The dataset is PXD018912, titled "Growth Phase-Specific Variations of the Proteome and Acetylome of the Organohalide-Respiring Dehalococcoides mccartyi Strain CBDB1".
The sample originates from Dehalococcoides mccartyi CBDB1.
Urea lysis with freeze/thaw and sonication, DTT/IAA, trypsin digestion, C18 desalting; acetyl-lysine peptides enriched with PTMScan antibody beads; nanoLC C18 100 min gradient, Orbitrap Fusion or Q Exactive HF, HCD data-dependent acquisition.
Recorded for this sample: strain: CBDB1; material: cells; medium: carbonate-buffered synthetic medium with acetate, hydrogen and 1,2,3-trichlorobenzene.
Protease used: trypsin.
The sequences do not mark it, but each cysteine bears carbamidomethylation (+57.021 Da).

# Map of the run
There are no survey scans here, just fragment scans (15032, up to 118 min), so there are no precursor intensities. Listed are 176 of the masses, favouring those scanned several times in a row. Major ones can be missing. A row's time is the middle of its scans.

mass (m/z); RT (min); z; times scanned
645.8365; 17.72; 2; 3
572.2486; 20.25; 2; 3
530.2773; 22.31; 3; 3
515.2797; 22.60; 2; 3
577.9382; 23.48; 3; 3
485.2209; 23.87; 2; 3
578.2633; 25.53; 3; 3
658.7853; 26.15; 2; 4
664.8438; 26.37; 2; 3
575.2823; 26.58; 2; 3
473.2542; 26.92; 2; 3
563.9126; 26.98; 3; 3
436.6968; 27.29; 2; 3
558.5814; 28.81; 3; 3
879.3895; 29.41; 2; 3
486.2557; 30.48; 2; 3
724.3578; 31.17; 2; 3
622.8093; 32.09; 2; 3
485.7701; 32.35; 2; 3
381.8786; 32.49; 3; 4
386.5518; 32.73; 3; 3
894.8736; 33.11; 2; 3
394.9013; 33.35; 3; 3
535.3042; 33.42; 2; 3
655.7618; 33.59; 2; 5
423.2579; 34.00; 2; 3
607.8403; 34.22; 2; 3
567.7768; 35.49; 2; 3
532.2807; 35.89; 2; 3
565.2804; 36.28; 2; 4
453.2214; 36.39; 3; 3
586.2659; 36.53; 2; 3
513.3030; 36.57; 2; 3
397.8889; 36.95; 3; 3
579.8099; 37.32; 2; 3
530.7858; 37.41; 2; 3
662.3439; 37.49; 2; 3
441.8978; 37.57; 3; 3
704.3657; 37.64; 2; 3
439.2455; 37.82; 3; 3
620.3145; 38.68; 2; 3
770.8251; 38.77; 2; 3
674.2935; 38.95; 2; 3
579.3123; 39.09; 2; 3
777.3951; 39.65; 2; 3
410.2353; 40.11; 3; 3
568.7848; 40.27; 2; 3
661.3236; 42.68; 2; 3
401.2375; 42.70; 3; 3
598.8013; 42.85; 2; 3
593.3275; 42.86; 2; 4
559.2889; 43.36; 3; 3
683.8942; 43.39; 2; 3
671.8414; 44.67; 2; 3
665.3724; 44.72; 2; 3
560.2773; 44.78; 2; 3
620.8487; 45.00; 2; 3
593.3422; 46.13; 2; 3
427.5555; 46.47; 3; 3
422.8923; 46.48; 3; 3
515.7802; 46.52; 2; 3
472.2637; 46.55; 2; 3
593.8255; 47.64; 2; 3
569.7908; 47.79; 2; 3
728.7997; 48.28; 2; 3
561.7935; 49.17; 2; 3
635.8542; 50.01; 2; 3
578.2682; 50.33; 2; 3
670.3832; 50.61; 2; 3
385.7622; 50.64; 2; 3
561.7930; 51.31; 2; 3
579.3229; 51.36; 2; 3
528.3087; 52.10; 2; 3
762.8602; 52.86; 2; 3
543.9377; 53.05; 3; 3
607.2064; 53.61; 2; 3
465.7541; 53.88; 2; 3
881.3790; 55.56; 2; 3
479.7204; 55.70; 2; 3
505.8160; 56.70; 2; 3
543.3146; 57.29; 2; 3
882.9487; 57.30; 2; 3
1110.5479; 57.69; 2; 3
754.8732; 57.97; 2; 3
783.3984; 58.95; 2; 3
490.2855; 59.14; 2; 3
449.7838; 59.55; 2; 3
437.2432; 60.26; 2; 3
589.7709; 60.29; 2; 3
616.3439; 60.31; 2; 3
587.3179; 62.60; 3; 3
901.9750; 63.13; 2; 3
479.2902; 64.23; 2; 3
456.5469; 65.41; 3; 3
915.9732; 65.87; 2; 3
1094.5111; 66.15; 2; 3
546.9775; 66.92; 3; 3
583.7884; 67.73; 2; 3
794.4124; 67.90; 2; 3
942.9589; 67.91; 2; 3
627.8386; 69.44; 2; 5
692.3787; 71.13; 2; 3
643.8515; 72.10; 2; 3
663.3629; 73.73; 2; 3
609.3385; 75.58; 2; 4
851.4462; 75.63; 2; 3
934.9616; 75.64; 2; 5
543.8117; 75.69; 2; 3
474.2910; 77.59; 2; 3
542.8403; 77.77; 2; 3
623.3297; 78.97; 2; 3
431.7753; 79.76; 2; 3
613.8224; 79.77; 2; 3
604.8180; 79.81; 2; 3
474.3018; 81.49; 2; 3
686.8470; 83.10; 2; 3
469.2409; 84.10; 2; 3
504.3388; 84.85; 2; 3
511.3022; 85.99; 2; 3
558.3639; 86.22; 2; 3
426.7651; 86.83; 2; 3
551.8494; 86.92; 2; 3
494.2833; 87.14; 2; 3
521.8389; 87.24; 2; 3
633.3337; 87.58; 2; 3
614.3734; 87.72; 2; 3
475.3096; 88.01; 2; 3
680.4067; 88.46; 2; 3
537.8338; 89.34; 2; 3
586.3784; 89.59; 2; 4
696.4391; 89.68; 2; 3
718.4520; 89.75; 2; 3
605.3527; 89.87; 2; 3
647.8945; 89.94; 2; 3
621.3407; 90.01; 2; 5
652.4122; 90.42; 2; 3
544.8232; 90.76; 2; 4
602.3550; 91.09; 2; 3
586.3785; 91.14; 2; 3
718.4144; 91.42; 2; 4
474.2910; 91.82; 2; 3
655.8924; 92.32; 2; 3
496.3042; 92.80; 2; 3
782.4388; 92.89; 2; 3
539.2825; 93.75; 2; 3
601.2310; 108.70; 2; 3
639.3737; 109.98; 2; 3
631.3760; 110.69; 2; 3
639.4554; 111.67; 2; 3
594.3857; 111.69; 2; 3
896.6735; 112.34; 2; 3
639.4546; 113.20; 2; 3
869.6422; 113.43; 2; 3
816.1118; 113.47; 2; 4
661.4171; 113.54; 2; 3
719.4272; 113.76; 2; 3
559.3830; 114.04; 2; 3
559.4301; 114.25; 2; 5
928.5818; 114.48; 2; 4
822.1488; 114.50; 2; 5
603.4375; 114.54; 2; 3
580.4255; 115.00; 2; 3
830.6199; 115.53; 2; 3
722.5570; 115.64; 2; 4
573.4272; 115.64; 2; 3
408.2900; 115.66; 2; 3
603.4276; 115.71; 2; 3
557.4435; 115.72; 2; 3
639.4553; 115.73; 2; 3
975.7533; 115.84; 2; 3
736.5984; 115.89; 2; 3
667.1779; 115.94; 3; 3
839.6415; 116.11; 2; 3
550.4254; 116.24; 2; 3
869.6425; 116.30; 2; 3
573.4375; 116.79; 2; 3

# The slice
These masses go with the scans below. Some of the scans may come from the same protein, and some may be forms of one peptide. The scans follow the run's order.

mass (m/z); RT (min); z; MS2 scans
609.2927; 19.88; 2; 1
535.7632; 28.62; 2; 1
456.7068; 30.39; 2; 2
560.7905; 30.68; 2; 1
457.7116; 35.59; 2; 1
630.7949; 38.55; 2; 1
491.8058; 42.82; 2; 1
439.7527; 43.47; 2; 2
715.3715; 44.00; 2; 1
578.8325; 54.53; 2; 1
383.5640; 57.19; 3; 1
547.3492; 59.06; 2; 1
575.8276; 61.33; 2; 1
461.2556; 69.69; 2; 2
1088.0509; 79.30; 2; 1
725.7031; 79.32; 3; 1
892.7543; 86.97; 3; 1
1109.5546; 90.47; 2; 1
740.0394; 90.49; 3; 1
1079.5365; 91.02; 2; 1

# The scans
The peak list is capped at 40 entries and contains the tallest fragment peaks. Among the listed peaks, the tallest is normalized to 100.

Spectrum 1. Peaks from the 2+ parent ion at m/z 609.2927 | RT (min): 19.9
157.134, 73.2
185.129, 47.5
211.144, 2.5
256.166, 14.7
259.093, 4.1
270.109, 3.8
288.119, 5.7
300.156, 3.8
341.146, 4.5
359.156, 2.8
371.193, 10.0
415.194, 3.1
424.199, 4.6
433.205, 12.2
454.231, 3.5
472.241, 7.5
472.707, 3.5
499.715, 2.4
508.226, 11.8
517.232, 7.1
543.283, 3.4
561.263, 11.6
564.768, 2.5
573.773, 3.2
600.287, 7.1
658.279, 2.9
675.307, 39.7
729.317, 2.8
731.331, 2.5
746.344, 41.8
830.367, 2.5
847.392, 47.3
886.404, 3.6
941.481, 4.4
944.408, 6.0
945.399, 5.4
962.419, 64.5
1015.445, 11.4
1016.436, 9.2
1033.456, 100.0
Rank 1: ALADTANQREE
ID confidence: firm, 99%
Lower-ranked matches: none found
Peak identities: 157.134: a2, 185.129: b2, 256.166: b3, 259.093: y2-H2O, 270.109: internal-ADT-H2O, 288.119: internal-ADT, 300.156: internal-LAD, 359.156: internal-ADTA, 371.193: b4, 415.194: y3-H2O, 424.199: y7++, 433.205: y3, 454.231: b5-H2O, 472.241: b5, 472.707: y8-H2O++, 508.226: y9-H2O++, 517.232: y9++, 543.283: b6, 561.263: y4, 564.768: y10-H2O++, 573.773: y10++, 600.287: prec-H2O++, 658.279: y5-NH3, 675.307: y5, 729.317: y6-NH3, 746.344: y6, 830.367: y7-NH3, 847.392: y7, 941.481: b9, 944.408: y8-H2O, 945.399: y8-NH3, 962.419: y8, 1015.445: y9-H2O, 1016.436: y9-NH3, 1033.456: y9

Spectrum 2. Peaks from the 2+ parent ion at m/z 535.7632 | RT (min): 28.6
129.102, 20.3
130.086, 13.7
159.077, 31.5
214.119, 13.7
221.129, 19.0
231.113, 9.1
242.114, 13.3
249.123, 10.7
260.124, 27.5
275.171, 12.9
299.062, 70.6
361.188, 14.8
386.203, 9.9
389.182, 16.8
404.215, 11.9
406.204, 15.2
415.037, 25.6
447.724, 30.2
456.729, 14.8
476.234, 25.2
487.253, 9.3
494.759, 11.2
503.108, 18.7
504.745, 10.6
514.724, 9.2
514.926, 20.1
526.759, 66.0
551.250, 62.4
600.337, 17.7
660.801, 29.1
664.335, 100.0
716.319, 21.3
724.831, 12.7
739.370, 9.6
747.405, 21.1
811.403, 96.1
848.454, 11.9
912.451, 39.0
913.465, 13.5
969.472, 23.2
Rank 1: TGTFIM[Oxidation]EQK
ID confidence: firm, 99%
Lower-ranked matches: none found
Peak identities: 129.102: y1-H2O, 130.086: y1-NH3, 159.077: b2, 221.129: internal-TF-CO, 231.113: internal-TF-H2O, 242.114: b3-H2O, 249.123: internal-TF, 260.124: b3, 275.171: y2, 386.203: y3-H2O, 389.182: b4-H2O, 404.215: y3, 406.204: y6++, 447.724: y7-H2O++, 456.729: y7++, 476.234: y8-H2O++, 487.253: y4-CH4SO, 526.759: prec-H2O++, 551.250: y4, 600.337: y5-CH4SO, 664.335: y5, 747.405: y6-CH4SO, 811.403: y6, 848.454: y7-CH4SO, 912.451: y7, 969.472: y8

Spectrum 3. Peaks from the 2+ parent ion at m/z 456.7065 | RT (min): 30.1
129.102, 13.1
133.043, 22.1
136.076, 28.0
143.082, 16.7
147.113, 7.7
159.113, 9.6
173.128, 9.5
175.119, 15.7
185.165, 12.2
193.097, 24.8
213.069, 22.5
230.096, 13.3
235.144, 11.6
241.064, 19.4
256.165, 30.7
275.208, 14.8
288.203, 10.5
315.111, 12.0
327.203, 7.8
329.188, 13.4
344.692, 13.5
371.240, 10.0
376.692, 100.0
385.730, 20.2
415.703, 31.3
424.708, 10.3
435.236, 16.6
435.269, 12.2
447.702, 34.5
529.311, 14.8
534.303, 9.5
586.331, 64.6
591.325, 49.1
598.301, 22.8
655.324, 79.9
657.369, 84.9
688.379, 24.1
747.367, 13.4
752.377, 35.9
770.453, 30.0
Rank 1: CPGYM[Oxidation]LR
ID confidence: firm, 99%
Lower-ranked matches: none found
Peak identities: 133.043: a1, 136.076: imm(Y), 175.119: y1, 230.096: a2, 288.203: y2, 315.111: b3, 344.692: y6-CH4SO++, 371.240: y3-CH4SO, 376.692: y6++, 424.708: prec-CH4SO++, 435.236: y3, 447.702: prec-H2O++, 534.303: y4-CH4SO, 591.325: y5-CH4SO, 598.301: y4, 655.324: y5, 688.379: y6-CH4SO, 752.377: y6

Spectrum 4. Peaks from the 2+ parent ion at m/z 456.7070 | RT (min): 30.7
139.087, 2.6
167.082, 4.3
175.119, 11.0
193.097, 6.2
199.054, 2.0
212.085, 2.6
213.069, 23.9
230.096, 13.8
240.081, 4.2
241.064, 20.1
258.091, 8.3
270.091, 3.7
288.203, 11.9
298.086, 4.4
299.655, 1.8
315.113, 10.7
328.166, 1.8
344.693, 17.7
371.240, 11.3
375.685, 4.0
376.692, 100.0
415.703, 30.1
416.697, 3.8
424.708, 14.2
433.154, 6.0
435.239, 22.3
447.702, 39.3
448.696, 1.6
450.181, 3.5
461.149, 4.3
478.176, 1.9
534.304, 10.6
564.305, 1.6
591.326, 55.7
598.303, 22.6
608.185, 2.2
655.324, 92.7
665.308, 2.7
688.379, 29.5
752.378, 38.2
The same precursor as scan 3. Recurring here: scan 3's b3, y1, y2, y3, y4, y5, y6 and y6++.
Rank 1: CPGYM[Oxidation]LR
ID confidence: firm, 99%
Lower-ranked matches: none found
Peak identities: 175.119: y1, 230.096: a2, 240.081: b2-H2O, 258.091: b2, 288.203: y2, 299.655: y4++, 315.113: b3, 328.166: y5++, 344.693: y6-CH4SO++, 371.240: y3-CH4SO, 376.692: y6++, 424.708: prec-CH4SO++, 435.239: y3, 447.702: prec-H2O++, 450.181: a4, 478.176: b4, 534.304: y4-CH4SO, 591.326: y5-CH4SO, 598.303: y4, 655.324: y5, 688.379: y6-CH4SO, 752.378: y6

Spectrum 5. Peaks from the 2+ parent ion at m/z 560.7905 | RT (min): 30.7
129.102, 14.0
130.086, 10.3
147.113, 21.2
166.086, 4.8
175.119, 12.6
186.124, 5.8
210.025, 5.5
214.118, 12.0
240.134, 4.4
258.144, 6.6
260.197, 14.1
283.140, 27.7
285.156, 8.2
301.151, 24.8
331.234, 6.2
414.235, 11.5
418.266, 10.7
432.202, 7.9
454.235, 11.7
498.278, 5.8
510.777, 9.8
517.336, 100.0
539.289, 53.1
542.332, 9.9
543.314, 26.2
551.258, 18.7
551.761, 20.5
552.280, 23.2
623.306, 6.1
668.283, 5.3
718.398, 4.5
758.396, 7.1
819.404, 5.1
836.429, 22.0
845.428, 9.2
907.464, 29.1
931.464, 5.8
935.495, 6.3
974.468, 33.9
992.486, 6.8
Rank 1: [Carbamyl]-GLAGRPYSEK
ID confidence: good, 85%
Lower-ranked matches: none found
Peak identities: 129.102: y1-H2O, 130.086: y1-NH3, 147.113: y1, 186.124: a2, 214.118: b2, 258.144: y2-H2O, 285.156: b3, 454.235: y8++, 498.278: b5, 510.777: y9++, 552.280: prec-NH3++, 623.306: y5, 758.396: b7, 819.404: y7-NH3, 836.429: y7, 845.428: b8, 907.464: y8, 974.468: b9

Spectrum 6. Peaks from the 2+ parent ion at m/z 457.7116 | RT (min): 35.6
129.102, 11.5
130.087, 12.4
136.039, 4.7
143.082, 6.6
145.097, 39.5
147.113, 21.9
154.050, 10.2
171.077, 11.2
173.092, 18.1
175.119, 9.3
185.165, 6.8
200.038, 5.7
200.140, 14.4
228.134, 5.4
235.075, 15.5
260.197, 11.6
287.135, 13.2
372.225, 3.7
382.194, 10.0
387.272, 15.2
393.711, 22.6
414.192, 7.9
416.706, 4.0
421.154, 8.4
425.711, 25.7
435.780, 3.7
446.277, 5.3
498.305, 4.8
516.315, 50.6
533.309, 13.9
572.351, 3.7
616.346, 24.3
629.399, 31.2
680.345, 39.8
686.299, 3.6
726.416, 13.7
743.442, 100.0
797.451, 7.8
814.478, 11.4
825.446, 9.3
Rank 1: SM[Oxidation]M[Oxidation]SWLK
ID confidence: firm, 99%
Lower-ranked matches: none found
Peak identities: 129.102: y1-H2O, 130.087: y1-NH3, 147.113: y1, 171.077: b2-CH4SO, 235.075: b2, 260.197: y2, 382.194: y6-CH4SO++, 414.192: y6++, 421.154: internal-M[Oxidation]SW, 425.711: prec-CH4SO++, 446.277: y3, 533.309: y4, 616.346: y5-CH4SO, 680.345: y5

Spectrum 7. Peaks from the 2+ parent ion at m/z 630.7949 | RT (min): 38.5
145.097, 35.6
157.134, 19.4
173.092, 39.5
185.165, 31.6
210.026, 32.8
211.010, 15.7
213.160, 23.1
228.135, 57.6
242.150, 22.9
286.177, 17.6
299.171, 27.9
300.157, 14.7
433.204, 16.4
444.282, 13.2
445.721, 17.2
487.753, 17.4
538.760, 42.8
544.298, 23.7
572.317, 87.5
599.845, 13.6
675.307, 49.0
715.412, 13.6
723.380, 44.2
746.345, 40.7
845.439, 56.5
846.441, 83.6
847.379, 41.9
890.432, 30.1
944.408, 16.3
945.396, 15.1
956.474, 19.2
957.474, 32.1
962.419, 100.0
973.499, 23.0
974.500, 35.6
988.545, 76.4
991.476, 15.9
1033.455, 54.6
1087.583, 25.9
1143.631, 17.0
Compared with scan 1, the neutral mass is about 43.00 Da heavier. Shared peaks include scan 1's y3, y5, y6, y8 and y9. Shifted by that mass: that scan's b2 to 228.135, b3 to 299.171.
Rank 1: [Carbamyl]-ALADTANQREE
ID confidence: fair, 75%
Lower-ranked matches: none found
Peak identities: 228.135: b2, 299.171: b3, 300.157: internal-LAD, 433.204: y3, 675.307: y5, 746.345: y6, 944.408: y8-H2O, 945.396: y8-NH3, 962.419: y8, 1033.455: y9

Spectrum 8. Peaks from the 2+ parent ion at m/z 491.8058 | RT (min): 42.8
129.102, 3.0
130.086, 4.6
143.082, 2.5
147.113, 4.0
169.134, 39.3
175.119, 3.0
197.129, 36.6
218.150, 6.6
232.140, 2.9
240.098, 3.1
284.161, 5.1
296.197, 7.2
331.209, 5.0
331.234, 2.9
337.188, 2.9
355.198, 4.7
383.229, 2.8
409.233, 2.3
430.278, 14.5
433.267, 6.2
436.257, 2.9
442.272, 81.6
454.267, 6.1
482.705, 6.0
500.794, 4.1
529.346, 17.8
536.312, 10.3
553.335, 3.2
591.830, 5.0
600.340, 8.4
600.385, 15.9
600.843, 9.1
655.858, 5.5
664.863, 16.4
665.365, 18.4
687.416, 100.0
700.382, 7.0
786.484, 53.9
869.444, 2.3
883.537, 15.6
Rank 1: VPVSAVVVGR
ID confidence: firm, 99%
Lower-ranked matches: none found
Peak identities: 169.134: a2, 175.119: y1, 197.129: b2, 232.140: y2, 284.161: internal-PVS, 296.197: b3, 331.209: y3, 355.198: internal-PVSA, 383.229: b4, 430.278: y4, 433.267: y9-H2O++, 436.257: b5-H2O, 442.272: y9++, 454.267: b5, 529.346: y5, 553.335: b6, 600.385: y6, 687.416: y7, 786.484: y8, 883.537: y9

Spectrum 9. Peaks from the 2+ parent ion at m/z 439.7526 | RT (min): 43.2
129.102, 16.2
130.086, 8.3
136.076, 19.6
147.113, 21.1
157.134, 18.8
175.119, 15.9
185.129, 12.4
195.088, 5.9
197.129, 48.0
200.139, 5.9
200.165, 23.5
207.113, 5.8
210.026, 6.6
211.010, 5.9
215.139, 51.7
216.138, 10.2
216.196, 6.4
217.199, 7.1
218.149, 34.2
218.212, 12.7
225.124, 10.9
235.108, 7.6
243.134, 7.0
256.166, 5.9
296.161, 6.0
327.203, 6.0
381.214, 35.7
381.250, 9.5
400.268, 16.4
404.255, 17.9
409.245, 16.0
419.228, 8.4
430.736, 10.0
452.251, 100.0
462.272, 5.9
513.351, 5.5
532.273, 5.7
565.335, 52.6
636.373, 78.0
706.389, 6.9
Rank 1: ELALAYAK
ID confidence: tentative, 50%
Lower-ranked matches: EIALAYAK, tentative, 50%
Mass alone cannot separate the I and L versions.
Peak identities (best match): 129.102: y1-H2O, 130.086: y1-NH3, 136.076: imm(Y), 147.113: y1, 157.134: internal-LA-CO, 185.129: internal-LA, 200.139: y2-H2O, 207.113: internal-AY-CO, 215.139: a2, 218.149: y2, 225.124: b2-H2O, 235.108: internal-AY, 243.134: b2, 256.166: internal-ALA, 296.161: b3-H2O, 381.214: y3, 409.245: b4-H2O, 419.228: internal-ALAY, 452.251: y4, 565.335: y5, 636.373: y6

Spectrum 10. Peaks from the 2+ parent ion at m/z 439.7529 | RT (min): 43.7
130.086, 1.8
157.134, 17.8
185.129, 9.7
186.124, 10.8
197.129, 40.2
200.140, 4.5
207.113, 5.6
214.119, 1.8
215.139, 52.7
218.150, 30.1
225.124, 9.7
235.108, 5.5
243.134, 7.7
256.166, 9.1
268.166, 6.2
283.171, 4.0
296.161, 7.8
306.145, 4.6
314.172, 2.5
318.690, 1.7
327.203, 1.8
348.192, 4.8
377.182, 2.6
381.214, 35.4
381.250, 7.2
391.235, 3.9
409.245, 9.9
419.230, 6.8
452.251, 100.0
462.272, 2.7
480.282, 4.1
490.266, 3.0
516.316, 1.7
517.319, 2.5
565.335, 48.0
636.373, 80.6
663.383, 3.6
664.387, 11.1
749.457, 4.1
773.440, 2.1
Rank 1: ELALAYAK
ID confidence: tentative, 50%
Lower-ranked matches: EIALAYAK, tentative, 50%
Mass alone cannot separate the I and L versions.
Peak identities (best match): 130.086: y1-NH3, 157.134: internal-LA-CO, 185.129: internal-LA, 200.140: y2-H2O, 207.113: internal-AY-CO, 215.139: a2, 218.150: y2, 225.124: b2-H2O, 235.108: internal-AY, 243.134: b2, 256.166: internal-ALA, 283.171: y5++, 296.161: b3-H2O, 306.145: internal-AYA, 314.172: b3, 318.690: y6++, 348.192: internal-LAY, 381.214: y3, 409.245: b4-H2O, 419.230: internal-ALAY, 452.251: y4, 480.282: b5-H2O, 565.335: y5, 636.373: y6, 749.457: y7

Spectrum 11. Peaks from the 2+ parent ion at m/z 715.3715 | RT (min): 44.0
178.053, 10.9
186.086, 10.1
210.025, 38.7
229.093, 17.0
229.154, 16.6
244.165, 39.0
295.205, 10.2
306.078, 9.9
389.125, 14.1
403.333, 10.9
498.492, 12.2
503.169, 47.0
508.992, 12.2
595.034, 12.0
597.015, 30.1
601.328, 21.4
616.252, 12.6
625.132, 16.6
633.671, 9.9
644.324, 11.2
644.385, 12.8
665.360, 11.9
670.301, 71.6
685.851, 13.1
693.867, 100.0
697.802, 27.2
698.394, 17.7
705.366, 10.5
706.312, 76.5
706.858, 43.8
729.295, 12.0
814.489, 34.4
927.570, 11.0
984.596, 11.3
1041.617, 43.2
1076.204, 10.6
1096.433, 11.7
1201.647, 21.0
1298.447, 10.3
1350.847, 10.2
Rank 1: [Carbamyl]-GQCGGLVANINRK
ID confidence: good, 90%
Lower-ranked matches: none found
Peak identities: 229.093: b2, 389.125: b3, 503.169: b5, 601.328: y11++, 616.252: b6, 644.385: y5, 665.360: y12++, 698.394: y6-NH3, 706.858: prec-NH3++, 814.489: y7, 927.570: y8, 984.596: y9, 1041.617: y10, 1201.647: y11

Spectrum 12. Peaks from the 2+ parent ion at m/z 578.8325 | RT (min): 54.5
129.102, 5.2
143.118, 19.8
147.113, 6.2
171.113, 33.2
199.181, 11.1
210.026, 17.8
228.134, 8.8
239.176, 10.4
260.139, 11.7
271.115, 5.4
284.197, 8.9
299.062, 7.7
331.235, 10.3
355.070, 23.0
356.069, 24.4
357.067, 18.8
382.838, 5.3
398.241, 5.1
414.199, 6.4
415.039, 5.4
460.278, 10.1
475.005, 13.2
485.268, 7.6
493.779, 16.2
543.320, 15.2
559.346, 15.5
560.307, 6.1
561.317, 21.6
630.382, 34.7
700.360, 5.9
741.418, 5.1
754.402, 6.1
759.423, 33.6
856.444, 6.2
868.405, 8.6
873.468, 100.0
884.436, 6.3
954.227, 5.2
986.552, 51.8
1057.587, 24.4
Rank 1: VAINEAVELAK
ID confidence: firm, 99%
Lower-ranked matches: none found
Peak identities: 129.102: y1-H2O, 143.118: a2, 147.113: y1, 171.113: b2, 228.134: internal-IN, 284.197: b3, 331.235: y3, 398.241: b4, 414.199: internal-NEAV, 460.278: y4, 485.268: y9-NH3++, 493.779: y9++, 559.346: y5, 630.382: y6, 741.418: y7-H2O, 759.423: y7, 856.444: y8-NH3, 873.468: y8, 986.552: y9, 1057.587: y10

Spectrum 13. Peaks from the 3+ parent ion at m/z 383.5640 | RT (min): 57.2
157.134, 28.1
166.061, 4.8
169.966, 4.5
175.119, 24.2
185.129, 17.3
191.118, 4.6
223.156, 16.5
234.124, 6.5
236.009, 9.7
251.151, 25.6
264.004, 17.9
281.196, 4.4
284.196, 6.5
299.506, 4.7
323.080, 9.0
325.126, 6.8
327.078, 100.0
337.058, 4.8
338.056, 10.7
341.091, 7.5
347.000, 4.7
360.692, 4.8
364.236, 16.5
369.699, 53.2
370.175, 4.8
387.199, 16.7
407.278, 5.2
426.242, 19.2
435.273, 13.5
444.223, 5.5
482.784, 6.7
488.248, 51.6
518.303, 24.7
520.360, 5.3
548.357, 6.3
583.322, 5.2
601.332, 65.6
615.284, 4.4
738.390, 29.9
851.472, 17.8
Rank 1: IAILHITPDR
ID confidence: firm, 99%
Lower-ranked matches: none found
Peak identities: 157.134: a2, 175.119: y1, 185.129: b2, 223.156: internal-LH-CO, 251.151: internal-LH, 360.692: y6-H2O++, 364.236: internal-ILH, 369.699: y6++, 370.175: y3-NH3, 387.199: y3, 426.242: y7++, 435.273: internal-AILH, 482.784: y8++, 488.248: y4, 518.303: y9++, 520.360: a5, 548.357: b5, 583.322: y5-H2O, 601.332: y5, 738.390: y6, 851.472: y7

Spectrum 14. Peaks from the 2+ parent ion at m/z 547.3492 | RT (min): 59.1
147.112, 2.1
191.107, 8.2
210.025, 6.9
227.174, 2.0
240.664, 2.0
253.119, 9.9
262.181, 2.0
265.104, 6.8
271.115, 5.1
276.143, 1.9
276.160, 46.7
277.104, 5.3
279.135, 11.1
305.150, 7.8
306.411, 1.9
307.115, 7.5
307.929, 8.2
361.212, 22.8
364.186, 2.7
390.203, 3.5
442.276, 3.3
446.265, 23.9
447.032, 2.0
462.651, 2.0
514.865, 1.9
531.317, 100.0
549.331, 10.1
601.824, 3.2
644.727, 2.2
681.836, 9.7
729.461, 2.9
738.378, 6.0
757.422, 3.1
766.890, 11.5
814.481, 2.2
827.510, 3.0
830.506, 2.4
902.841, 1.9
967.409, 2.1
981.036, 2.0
Rank 1: no peptide assigned

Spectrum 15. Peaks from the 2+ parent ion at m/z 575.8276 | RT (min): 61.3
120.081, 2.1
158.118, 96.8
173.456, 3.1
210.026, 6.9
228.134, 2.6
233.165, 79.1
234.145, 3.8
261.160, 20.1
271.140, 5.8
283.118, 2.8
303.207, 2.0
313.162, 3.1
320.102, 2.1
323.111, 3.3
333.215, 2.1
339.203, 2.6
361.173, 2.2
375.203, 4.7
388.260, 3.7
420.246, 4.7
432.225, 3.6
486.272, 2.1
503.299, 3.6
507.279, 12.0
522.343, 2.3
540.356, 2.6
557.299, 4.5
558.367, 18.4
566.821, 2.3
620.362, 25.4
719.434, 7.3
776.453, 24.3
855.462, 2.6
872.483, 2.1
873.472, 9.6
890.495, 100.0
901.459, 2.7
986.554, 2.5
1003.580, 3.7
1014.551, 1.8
Rank 1: FINGVLSSVSK
ID confidence: firm, 99%
Lower-ranked matches: none found
Peak identities: 120.081: imm(F), 228.134: internal-IN, 233.165: a2, 234.145: y2, 261.160: b2, 271.140: internal-NGV, 333.215: y3, 361.173: internal-SSVS, 375.203: b3, 420.246: y4, 432.225: b4, 507.279: y5, 566.821: prec-H2O++, 620.362: y6, 719.434: y7, 776.453: y8, 872.483: y9-H2O, 873.472: y9-NH3, 890.495: y9, 986.554: y10-NH3, 1003.580: y10

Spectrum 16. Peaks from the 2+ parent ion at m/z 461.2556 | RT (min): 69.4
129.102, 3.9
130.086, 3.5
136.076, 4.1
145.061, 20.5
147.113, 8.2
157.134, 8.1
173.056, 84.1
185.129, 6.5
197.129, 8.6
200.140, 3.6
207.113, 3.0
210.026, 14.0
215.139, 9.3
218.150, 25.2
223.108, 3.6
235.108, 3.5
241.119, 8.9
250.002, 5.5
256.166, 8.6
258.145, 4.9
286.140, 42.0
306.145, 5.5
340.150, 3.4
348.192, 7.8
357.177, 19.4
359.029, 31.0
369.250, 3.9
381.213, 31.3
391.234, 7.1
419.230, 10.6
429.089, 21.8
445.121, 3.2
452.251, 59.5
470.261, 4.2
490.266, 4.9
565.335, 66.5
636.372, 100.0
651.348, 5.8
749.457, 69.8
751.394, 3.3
Rank 1: [Carbamyl]-ELALAYAK
ID confidence: tentative, 60%
Lower-ranked matches: [Carbamyl]-EIALAYAK, speculative, 30%
Mass alone cannot separate the I and L versions.
Peak identities (best match): 129.102: y1-H2O, 130.086: y1-NH3, 136.076: imm(Y), 145.061: a1, 147.113: y1, 157.134: internal-LA-CO, 173.056: b1, 185.129: internal-LA, 200.140: y2-H2O, 207.113: internal-AY-CO, 218.150: y2, 235.108: internal-AY, 256.166: internal-ALA, 258.145: a2, 286.140: b2, 306.145: internal-AYA, 348.192: internal-LAY, 357.177: b3, 369.250: internal-LALA, 381.213: y3, 419.230: internal-ALAY, 452.251: y4, 470.261: b4, 565.335: y5, 636.372: y6, 749.457: y7

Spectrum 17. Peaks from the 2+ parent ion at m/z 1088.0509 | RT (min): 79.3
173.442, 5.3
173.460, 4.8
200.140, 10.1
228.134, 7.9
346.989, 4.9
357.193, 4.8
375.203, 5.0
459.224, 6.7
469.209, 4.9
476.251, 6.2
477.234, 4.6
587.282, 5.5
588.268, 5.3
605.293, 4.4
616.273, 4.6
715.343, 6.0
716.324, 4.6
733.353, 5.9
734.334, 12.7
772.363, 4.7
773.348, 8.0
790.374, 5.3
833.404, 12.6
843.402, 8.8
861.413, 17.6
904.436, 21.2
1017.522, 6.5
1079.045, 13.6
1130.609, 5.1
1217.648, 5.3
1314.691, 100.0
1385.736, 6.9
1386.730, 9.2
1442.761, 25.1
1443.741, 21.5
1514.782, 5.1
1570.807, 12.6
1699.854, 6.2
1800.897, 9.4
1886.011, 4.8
Rank 1: QVFTEGAGAPSLIAVEQDASGK
ID confidence: firm, 99%
Lower-ranked matches: none found
Peak identities: 200.140: a2, 228.134: b2, 357.193: b3-H2O, 375.203: b3, 459.224: b4-NH3, 476.251: b4, 477.234: y5, 587.282: b5-H2O, 588.268: b5-NH3, 605.293: b5, 715.343: b7-H2O, 716.324: b7-NH3, 733.353: b7, 734.334: y7, 772.363: b8-H2O, 773.348: b8-NH3, 790.374: b8, 833.404: y8, 843.402: b9-H2O, 861.413: b9, 904.436: y9, 1017.522: y10, 1079.045: prec-H2O++, 1130.609: y11, 1217.648: y12, 1314.691: y13, 1385.736: y14, 1386.730: y14 isotope, 1442.761: y15, 1570.807: b16, 1699.854: y18, 1800.897: y19

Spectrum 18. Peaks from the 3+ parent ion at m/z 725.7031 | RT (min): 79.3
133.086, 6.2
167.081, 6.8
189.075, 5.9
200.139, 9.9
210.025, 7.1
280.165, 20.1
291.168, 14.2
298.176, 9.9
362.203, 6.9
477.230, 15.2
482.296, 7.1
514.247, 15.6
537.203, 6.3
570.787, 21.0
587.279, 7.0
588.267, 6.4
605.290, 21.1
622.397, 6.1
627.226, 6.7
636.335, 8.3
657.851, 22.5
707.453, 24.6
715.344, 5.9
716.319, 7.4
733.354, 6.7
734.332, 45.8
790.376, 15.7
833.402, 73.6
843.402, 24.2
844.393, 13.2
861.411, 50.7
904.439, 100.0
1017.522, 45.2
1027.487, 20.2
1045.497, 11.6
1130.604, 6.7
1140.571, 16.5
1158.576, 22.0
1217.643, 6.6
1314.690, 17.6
The same neutral mass as scan 17, at another charge and at about the same time. Shared peaks include scan 17's y5, y7, y8, y9, y10, y11, y12 and y13.
Rank 1: QVFTEGAGAPSLIAVEQDASGK
ID confidence: firm, 99%
Lower-ranked matches: none found
Peak identities: 200.139: a2, 280.165: internal-PSL-H2O, 291.168: y3, 298.176: internal-PSL, 362.203: y4, 477.230: y5, 482.296: internal-PSLIA, 587.279: b5-H2O, 588.267: b5-NH3, 605.290: b5, 657.851: y13++, 715.344: b7-H2O, 716.319: b7-NH3, 733.354: b7, 734.332: y7, 790.376: b8, 833.402: y8, 843.402: b9-H2O, 844.393: b9-NH3, 861.411: b9, 904.439: y9, 1017.522: y10, 1027.487: b11-H2O, 1045.497: b11, 1130.604: y11, 1140.571: b12-H2O, 1158.576: b12, 1217.643: y12, 1314.690: y13

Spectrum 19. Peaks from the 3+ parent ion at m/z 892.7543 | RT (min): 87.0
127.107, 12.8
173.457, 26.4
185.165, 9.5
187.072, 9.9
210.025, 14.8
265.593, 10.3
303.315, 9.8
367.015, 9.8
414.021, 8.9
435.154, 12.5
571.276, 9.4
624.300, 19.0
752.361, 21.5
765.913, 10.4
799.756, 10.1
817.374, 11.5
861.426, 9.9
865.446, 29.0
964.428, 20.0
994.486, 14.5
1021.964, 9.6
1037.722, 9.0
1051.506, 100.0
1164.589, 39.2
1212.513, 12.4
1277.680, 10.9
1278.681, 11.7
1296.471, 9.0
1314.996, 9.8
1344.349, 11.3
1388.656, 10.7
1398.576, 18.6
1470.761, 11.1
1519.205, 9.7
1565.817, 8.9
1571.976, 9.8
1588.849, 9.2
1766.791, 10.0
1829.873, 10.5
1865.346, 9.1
Rank 1: VINEDTYETM[Oxidation]GEILGEIQDGSFAK selected as M+1
ID confidence: good, 90%
Lower-ranked matches: none found
Peak identities: 185.165: a2, 187.072: internal-GE, 435.154: internal-ETM[Oxidation]G, 571.276: b5, 624.300: y6, 752.361: y7, 817.374: b7-H2O, 865.446: y8, 964.428: b8, 994.486: y9, 1051.506: y10, 1164.589: y11, 1212.513: b10, 1277.680: y12, 1278.681: y12 isotope, 1398.576: b12

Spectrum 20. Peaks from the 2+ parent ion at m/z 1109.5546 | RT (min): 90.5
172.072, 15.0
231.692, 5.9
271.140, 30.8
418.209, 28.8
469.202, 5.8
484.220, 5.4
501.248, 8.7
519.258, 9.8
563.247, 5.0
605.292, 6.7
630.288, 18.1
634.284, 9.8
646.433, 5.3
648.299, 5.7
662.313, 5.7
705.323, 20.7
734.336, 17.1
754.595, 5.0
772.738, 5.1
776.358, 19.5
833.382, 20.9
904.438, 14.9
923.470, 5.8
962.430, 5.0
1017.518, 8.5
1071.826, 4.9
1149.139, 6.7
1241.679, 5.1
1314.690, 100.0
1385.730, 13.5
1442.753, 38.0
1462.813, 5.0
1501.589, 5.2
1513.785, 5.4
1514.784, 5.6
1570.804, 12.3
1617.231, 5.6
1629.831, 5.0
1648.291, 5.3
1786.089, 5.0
Relative to scan 18, the neutral mass is about 43.01 Da heavier. Shared peaks include scan 18's y7, y9 and y10. Moved by the same mass: scan 18's b5 to 648.299, b7 to 776.358, b8 to 833.382.
Rank 1: [Carbamyl]-QVFTEGAGAPSLIAVEQDASGK
ID confidence: good, 90%
Lower-ranked matches: none found
Peak identities: 172.072: b1, 271.140: b2, 418.209: b3, 501.248: b4-H2O, 519.258: b4, 605.292: y6, 630.288: b5-H2O, 648.299: b5, 705.323: b6, 734.336: y7, 776.358: b7, 833.382: b8, 904.438: y9, 1017.518: y10, 1314.690: b13, 1442.753: y15, 1513.785: y16, 1514.784: y16 isotope, 1570.804: y17

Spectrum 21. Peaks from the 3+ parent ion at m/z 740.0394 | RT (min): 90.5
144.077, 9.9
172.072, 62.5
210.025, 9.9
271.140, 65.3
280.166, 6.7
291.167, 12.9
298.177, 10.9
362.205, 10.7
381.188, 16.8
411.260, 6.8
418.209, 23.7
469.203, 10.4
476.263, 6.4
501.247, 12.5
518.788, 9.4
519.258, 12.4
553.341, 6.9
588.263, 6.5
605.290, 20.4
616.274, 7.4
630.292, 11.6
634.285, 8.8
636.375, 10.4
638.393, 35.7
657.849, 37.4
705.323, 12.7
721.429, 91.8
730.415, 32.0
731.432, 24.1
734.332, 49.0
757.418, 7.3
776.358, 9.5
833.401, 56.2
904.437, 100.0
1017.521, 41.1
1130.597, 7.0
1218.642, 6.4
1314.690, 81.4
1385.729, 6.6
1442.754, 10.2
Same neutral mass as scan 20, at another charge and at about the same time. Recurring here: that scan's b4, b6, b7, y6, y7, y9, y10 and y15.
Rank 1: [Carbamyl]-QVFTEGAGAPSLIAVEQDASGK
ID confidence: good, 90%
Lower-ranked matches: none found
Peak identities: 144.077: a1, 172.072: b1, 271.140: b2, 280.166: internal-PSL-H2O, 291.167: y3, 298.177: internal-PSL, 362.205: y4, 411.260: internal-PSLI, 418.209: b3, 501.247: b4-H2O, 519.258: b4, 588.263: y6-NH3, 605.290: y6, 630.292: b5-H2O, 657.849: y13++, 705.323: b6, 734.332: y7, 776.358: b7, 833.401: y8, 904.437: y9, 1017.521: y10, 1130.597: y11, 1442.754: y15

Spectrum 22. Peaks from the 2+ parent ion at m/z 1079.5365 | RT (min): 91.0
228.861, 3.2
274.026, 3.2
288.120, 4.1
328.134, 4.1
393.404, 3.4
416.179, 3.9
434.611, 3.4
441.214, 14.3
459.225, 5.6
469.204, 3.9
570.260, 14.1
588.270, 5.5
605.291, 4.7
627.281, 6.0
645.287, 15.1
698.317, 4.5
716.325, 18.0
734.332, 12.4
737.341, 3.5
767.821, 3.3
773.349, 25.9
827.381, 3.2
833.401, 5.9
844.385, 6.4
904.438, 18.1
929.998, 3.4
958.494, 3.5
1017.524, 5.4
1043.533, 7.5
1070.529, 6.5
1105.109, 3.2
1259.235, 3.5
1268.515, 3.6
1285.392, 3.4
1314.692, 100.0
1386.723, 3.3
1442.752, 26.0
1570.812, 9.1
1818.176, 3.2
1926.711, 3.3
Compared with scan 17, this peptide measures about 17.03 Da lighter. Recurring here: that scan's y7, y8, y9, y10, y13 and y15. Shifted by that mass: scan 17's b4 to 459.225, b5 to 588.270, b7 to 716.325, b8 to 773.349, b9 to 844.385.
Rank 1: [Gln->pyro-Glu]-QVFTEGAGAPSLIAVEQDASGK
ID confidence: firm, 99%
Lower-ranked matches: none found
Peak identities: 288.120: internal-TEG, 441.214: b4-H2O, 459.225: b4, 570.260: b5-H2O, 588.270: b5, 605.291: y6, 627.281: b6-H2O, 645.287: b6, 698.317: b7-H2O, 716.325: b7, 734.332: y7, 773.349: b8, 833.401: y8, 844.385: b9, 904.438: y9, 1017.524: y10, 1070.529: prec-H2O++, 1314.692: y13, 1442.752: y15, 1570.812: y17

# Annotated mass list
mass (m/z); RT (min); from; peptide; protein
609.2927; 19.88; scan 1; ALADTANQREE; nusB
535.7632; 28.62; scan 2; TGTFIM[Oxidation]EQK; atpG
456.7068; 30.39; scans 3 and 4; CPGYM[Oxidation]LR; ilvC
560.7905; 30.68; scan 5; [Carbamyl]-GLAGRPYSEK; atpG
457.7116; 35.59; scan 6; SM[Oxidation]M[Oxidation]SWLK; ilvC
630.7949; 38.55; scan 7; [Carbamyl]-ALADTANQREE (uncertain); nusB, if the peptide is right
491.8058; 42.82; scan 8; VPVSAVVVGR; atpG
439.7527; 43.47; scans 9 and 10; ELALAYAK (I or L uncertain); ilvC
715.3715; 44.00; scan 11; [Carbamyl]-GQCGGLVANINRK; atpG
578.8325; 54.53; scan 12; VAINEAVELAK; nusB
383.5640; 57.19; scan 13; IAILHITPDR; atpG
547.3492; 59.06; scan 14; unlabelled; -
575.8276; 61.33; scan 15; FINGVLSSVSK; nusB
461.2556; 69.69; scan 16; [Carbamyl]-ELALAYAK (I or L uncertain); ilvC
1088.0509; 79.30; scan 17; QVFTEGAGAPSLIAVEQDASGK; ilvC
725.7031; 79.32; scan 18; QVFTEGAGAPSLIAVEQDASGK; ilvC
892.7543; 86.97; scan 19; VINEDTYETM[Oxidation]GEILGEIQDGSFAK selected as M+1; ilvC
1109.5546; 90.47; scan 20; [Carbamyl]-QVFTEGAGAPSLIAVEQDASGK; ilvC
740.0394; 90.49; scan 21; [Carbamyl]-QVFTEGAGAPSLIAVEQDASGK; ilvC
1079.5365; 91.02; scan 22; [Gln->pyro-Glu]-QVFTEGAGAPSLIAVEQDASGK; ilvC

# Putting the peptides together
- Scans 1, 12 and 15: 3 peptides of Transcription antitermination protein NusB (nusB, Q3ZYI9). These scans cover residues 102-112 and 122-143 of its 143 residues. Scan 7 may belong here too.
- Scans 2, 5, 8, 11 and 13: 5 peptides of ATP synthase gamma chain (atpG, Q3ZZT8). These scans cover residues 39-48 and 78-119 of its 285 residues.
- Scans 3, 4, 6, 9, 10, 16, 17, 18, 19, 20, 21 and 22: 5 peptides of Ketol-acid reductoisomerase (NADP(+)) (ilvC, Q3ZXI2). These scans cover residues 132-160, 163-170, 266-289 and 323-329 of its 332 residues.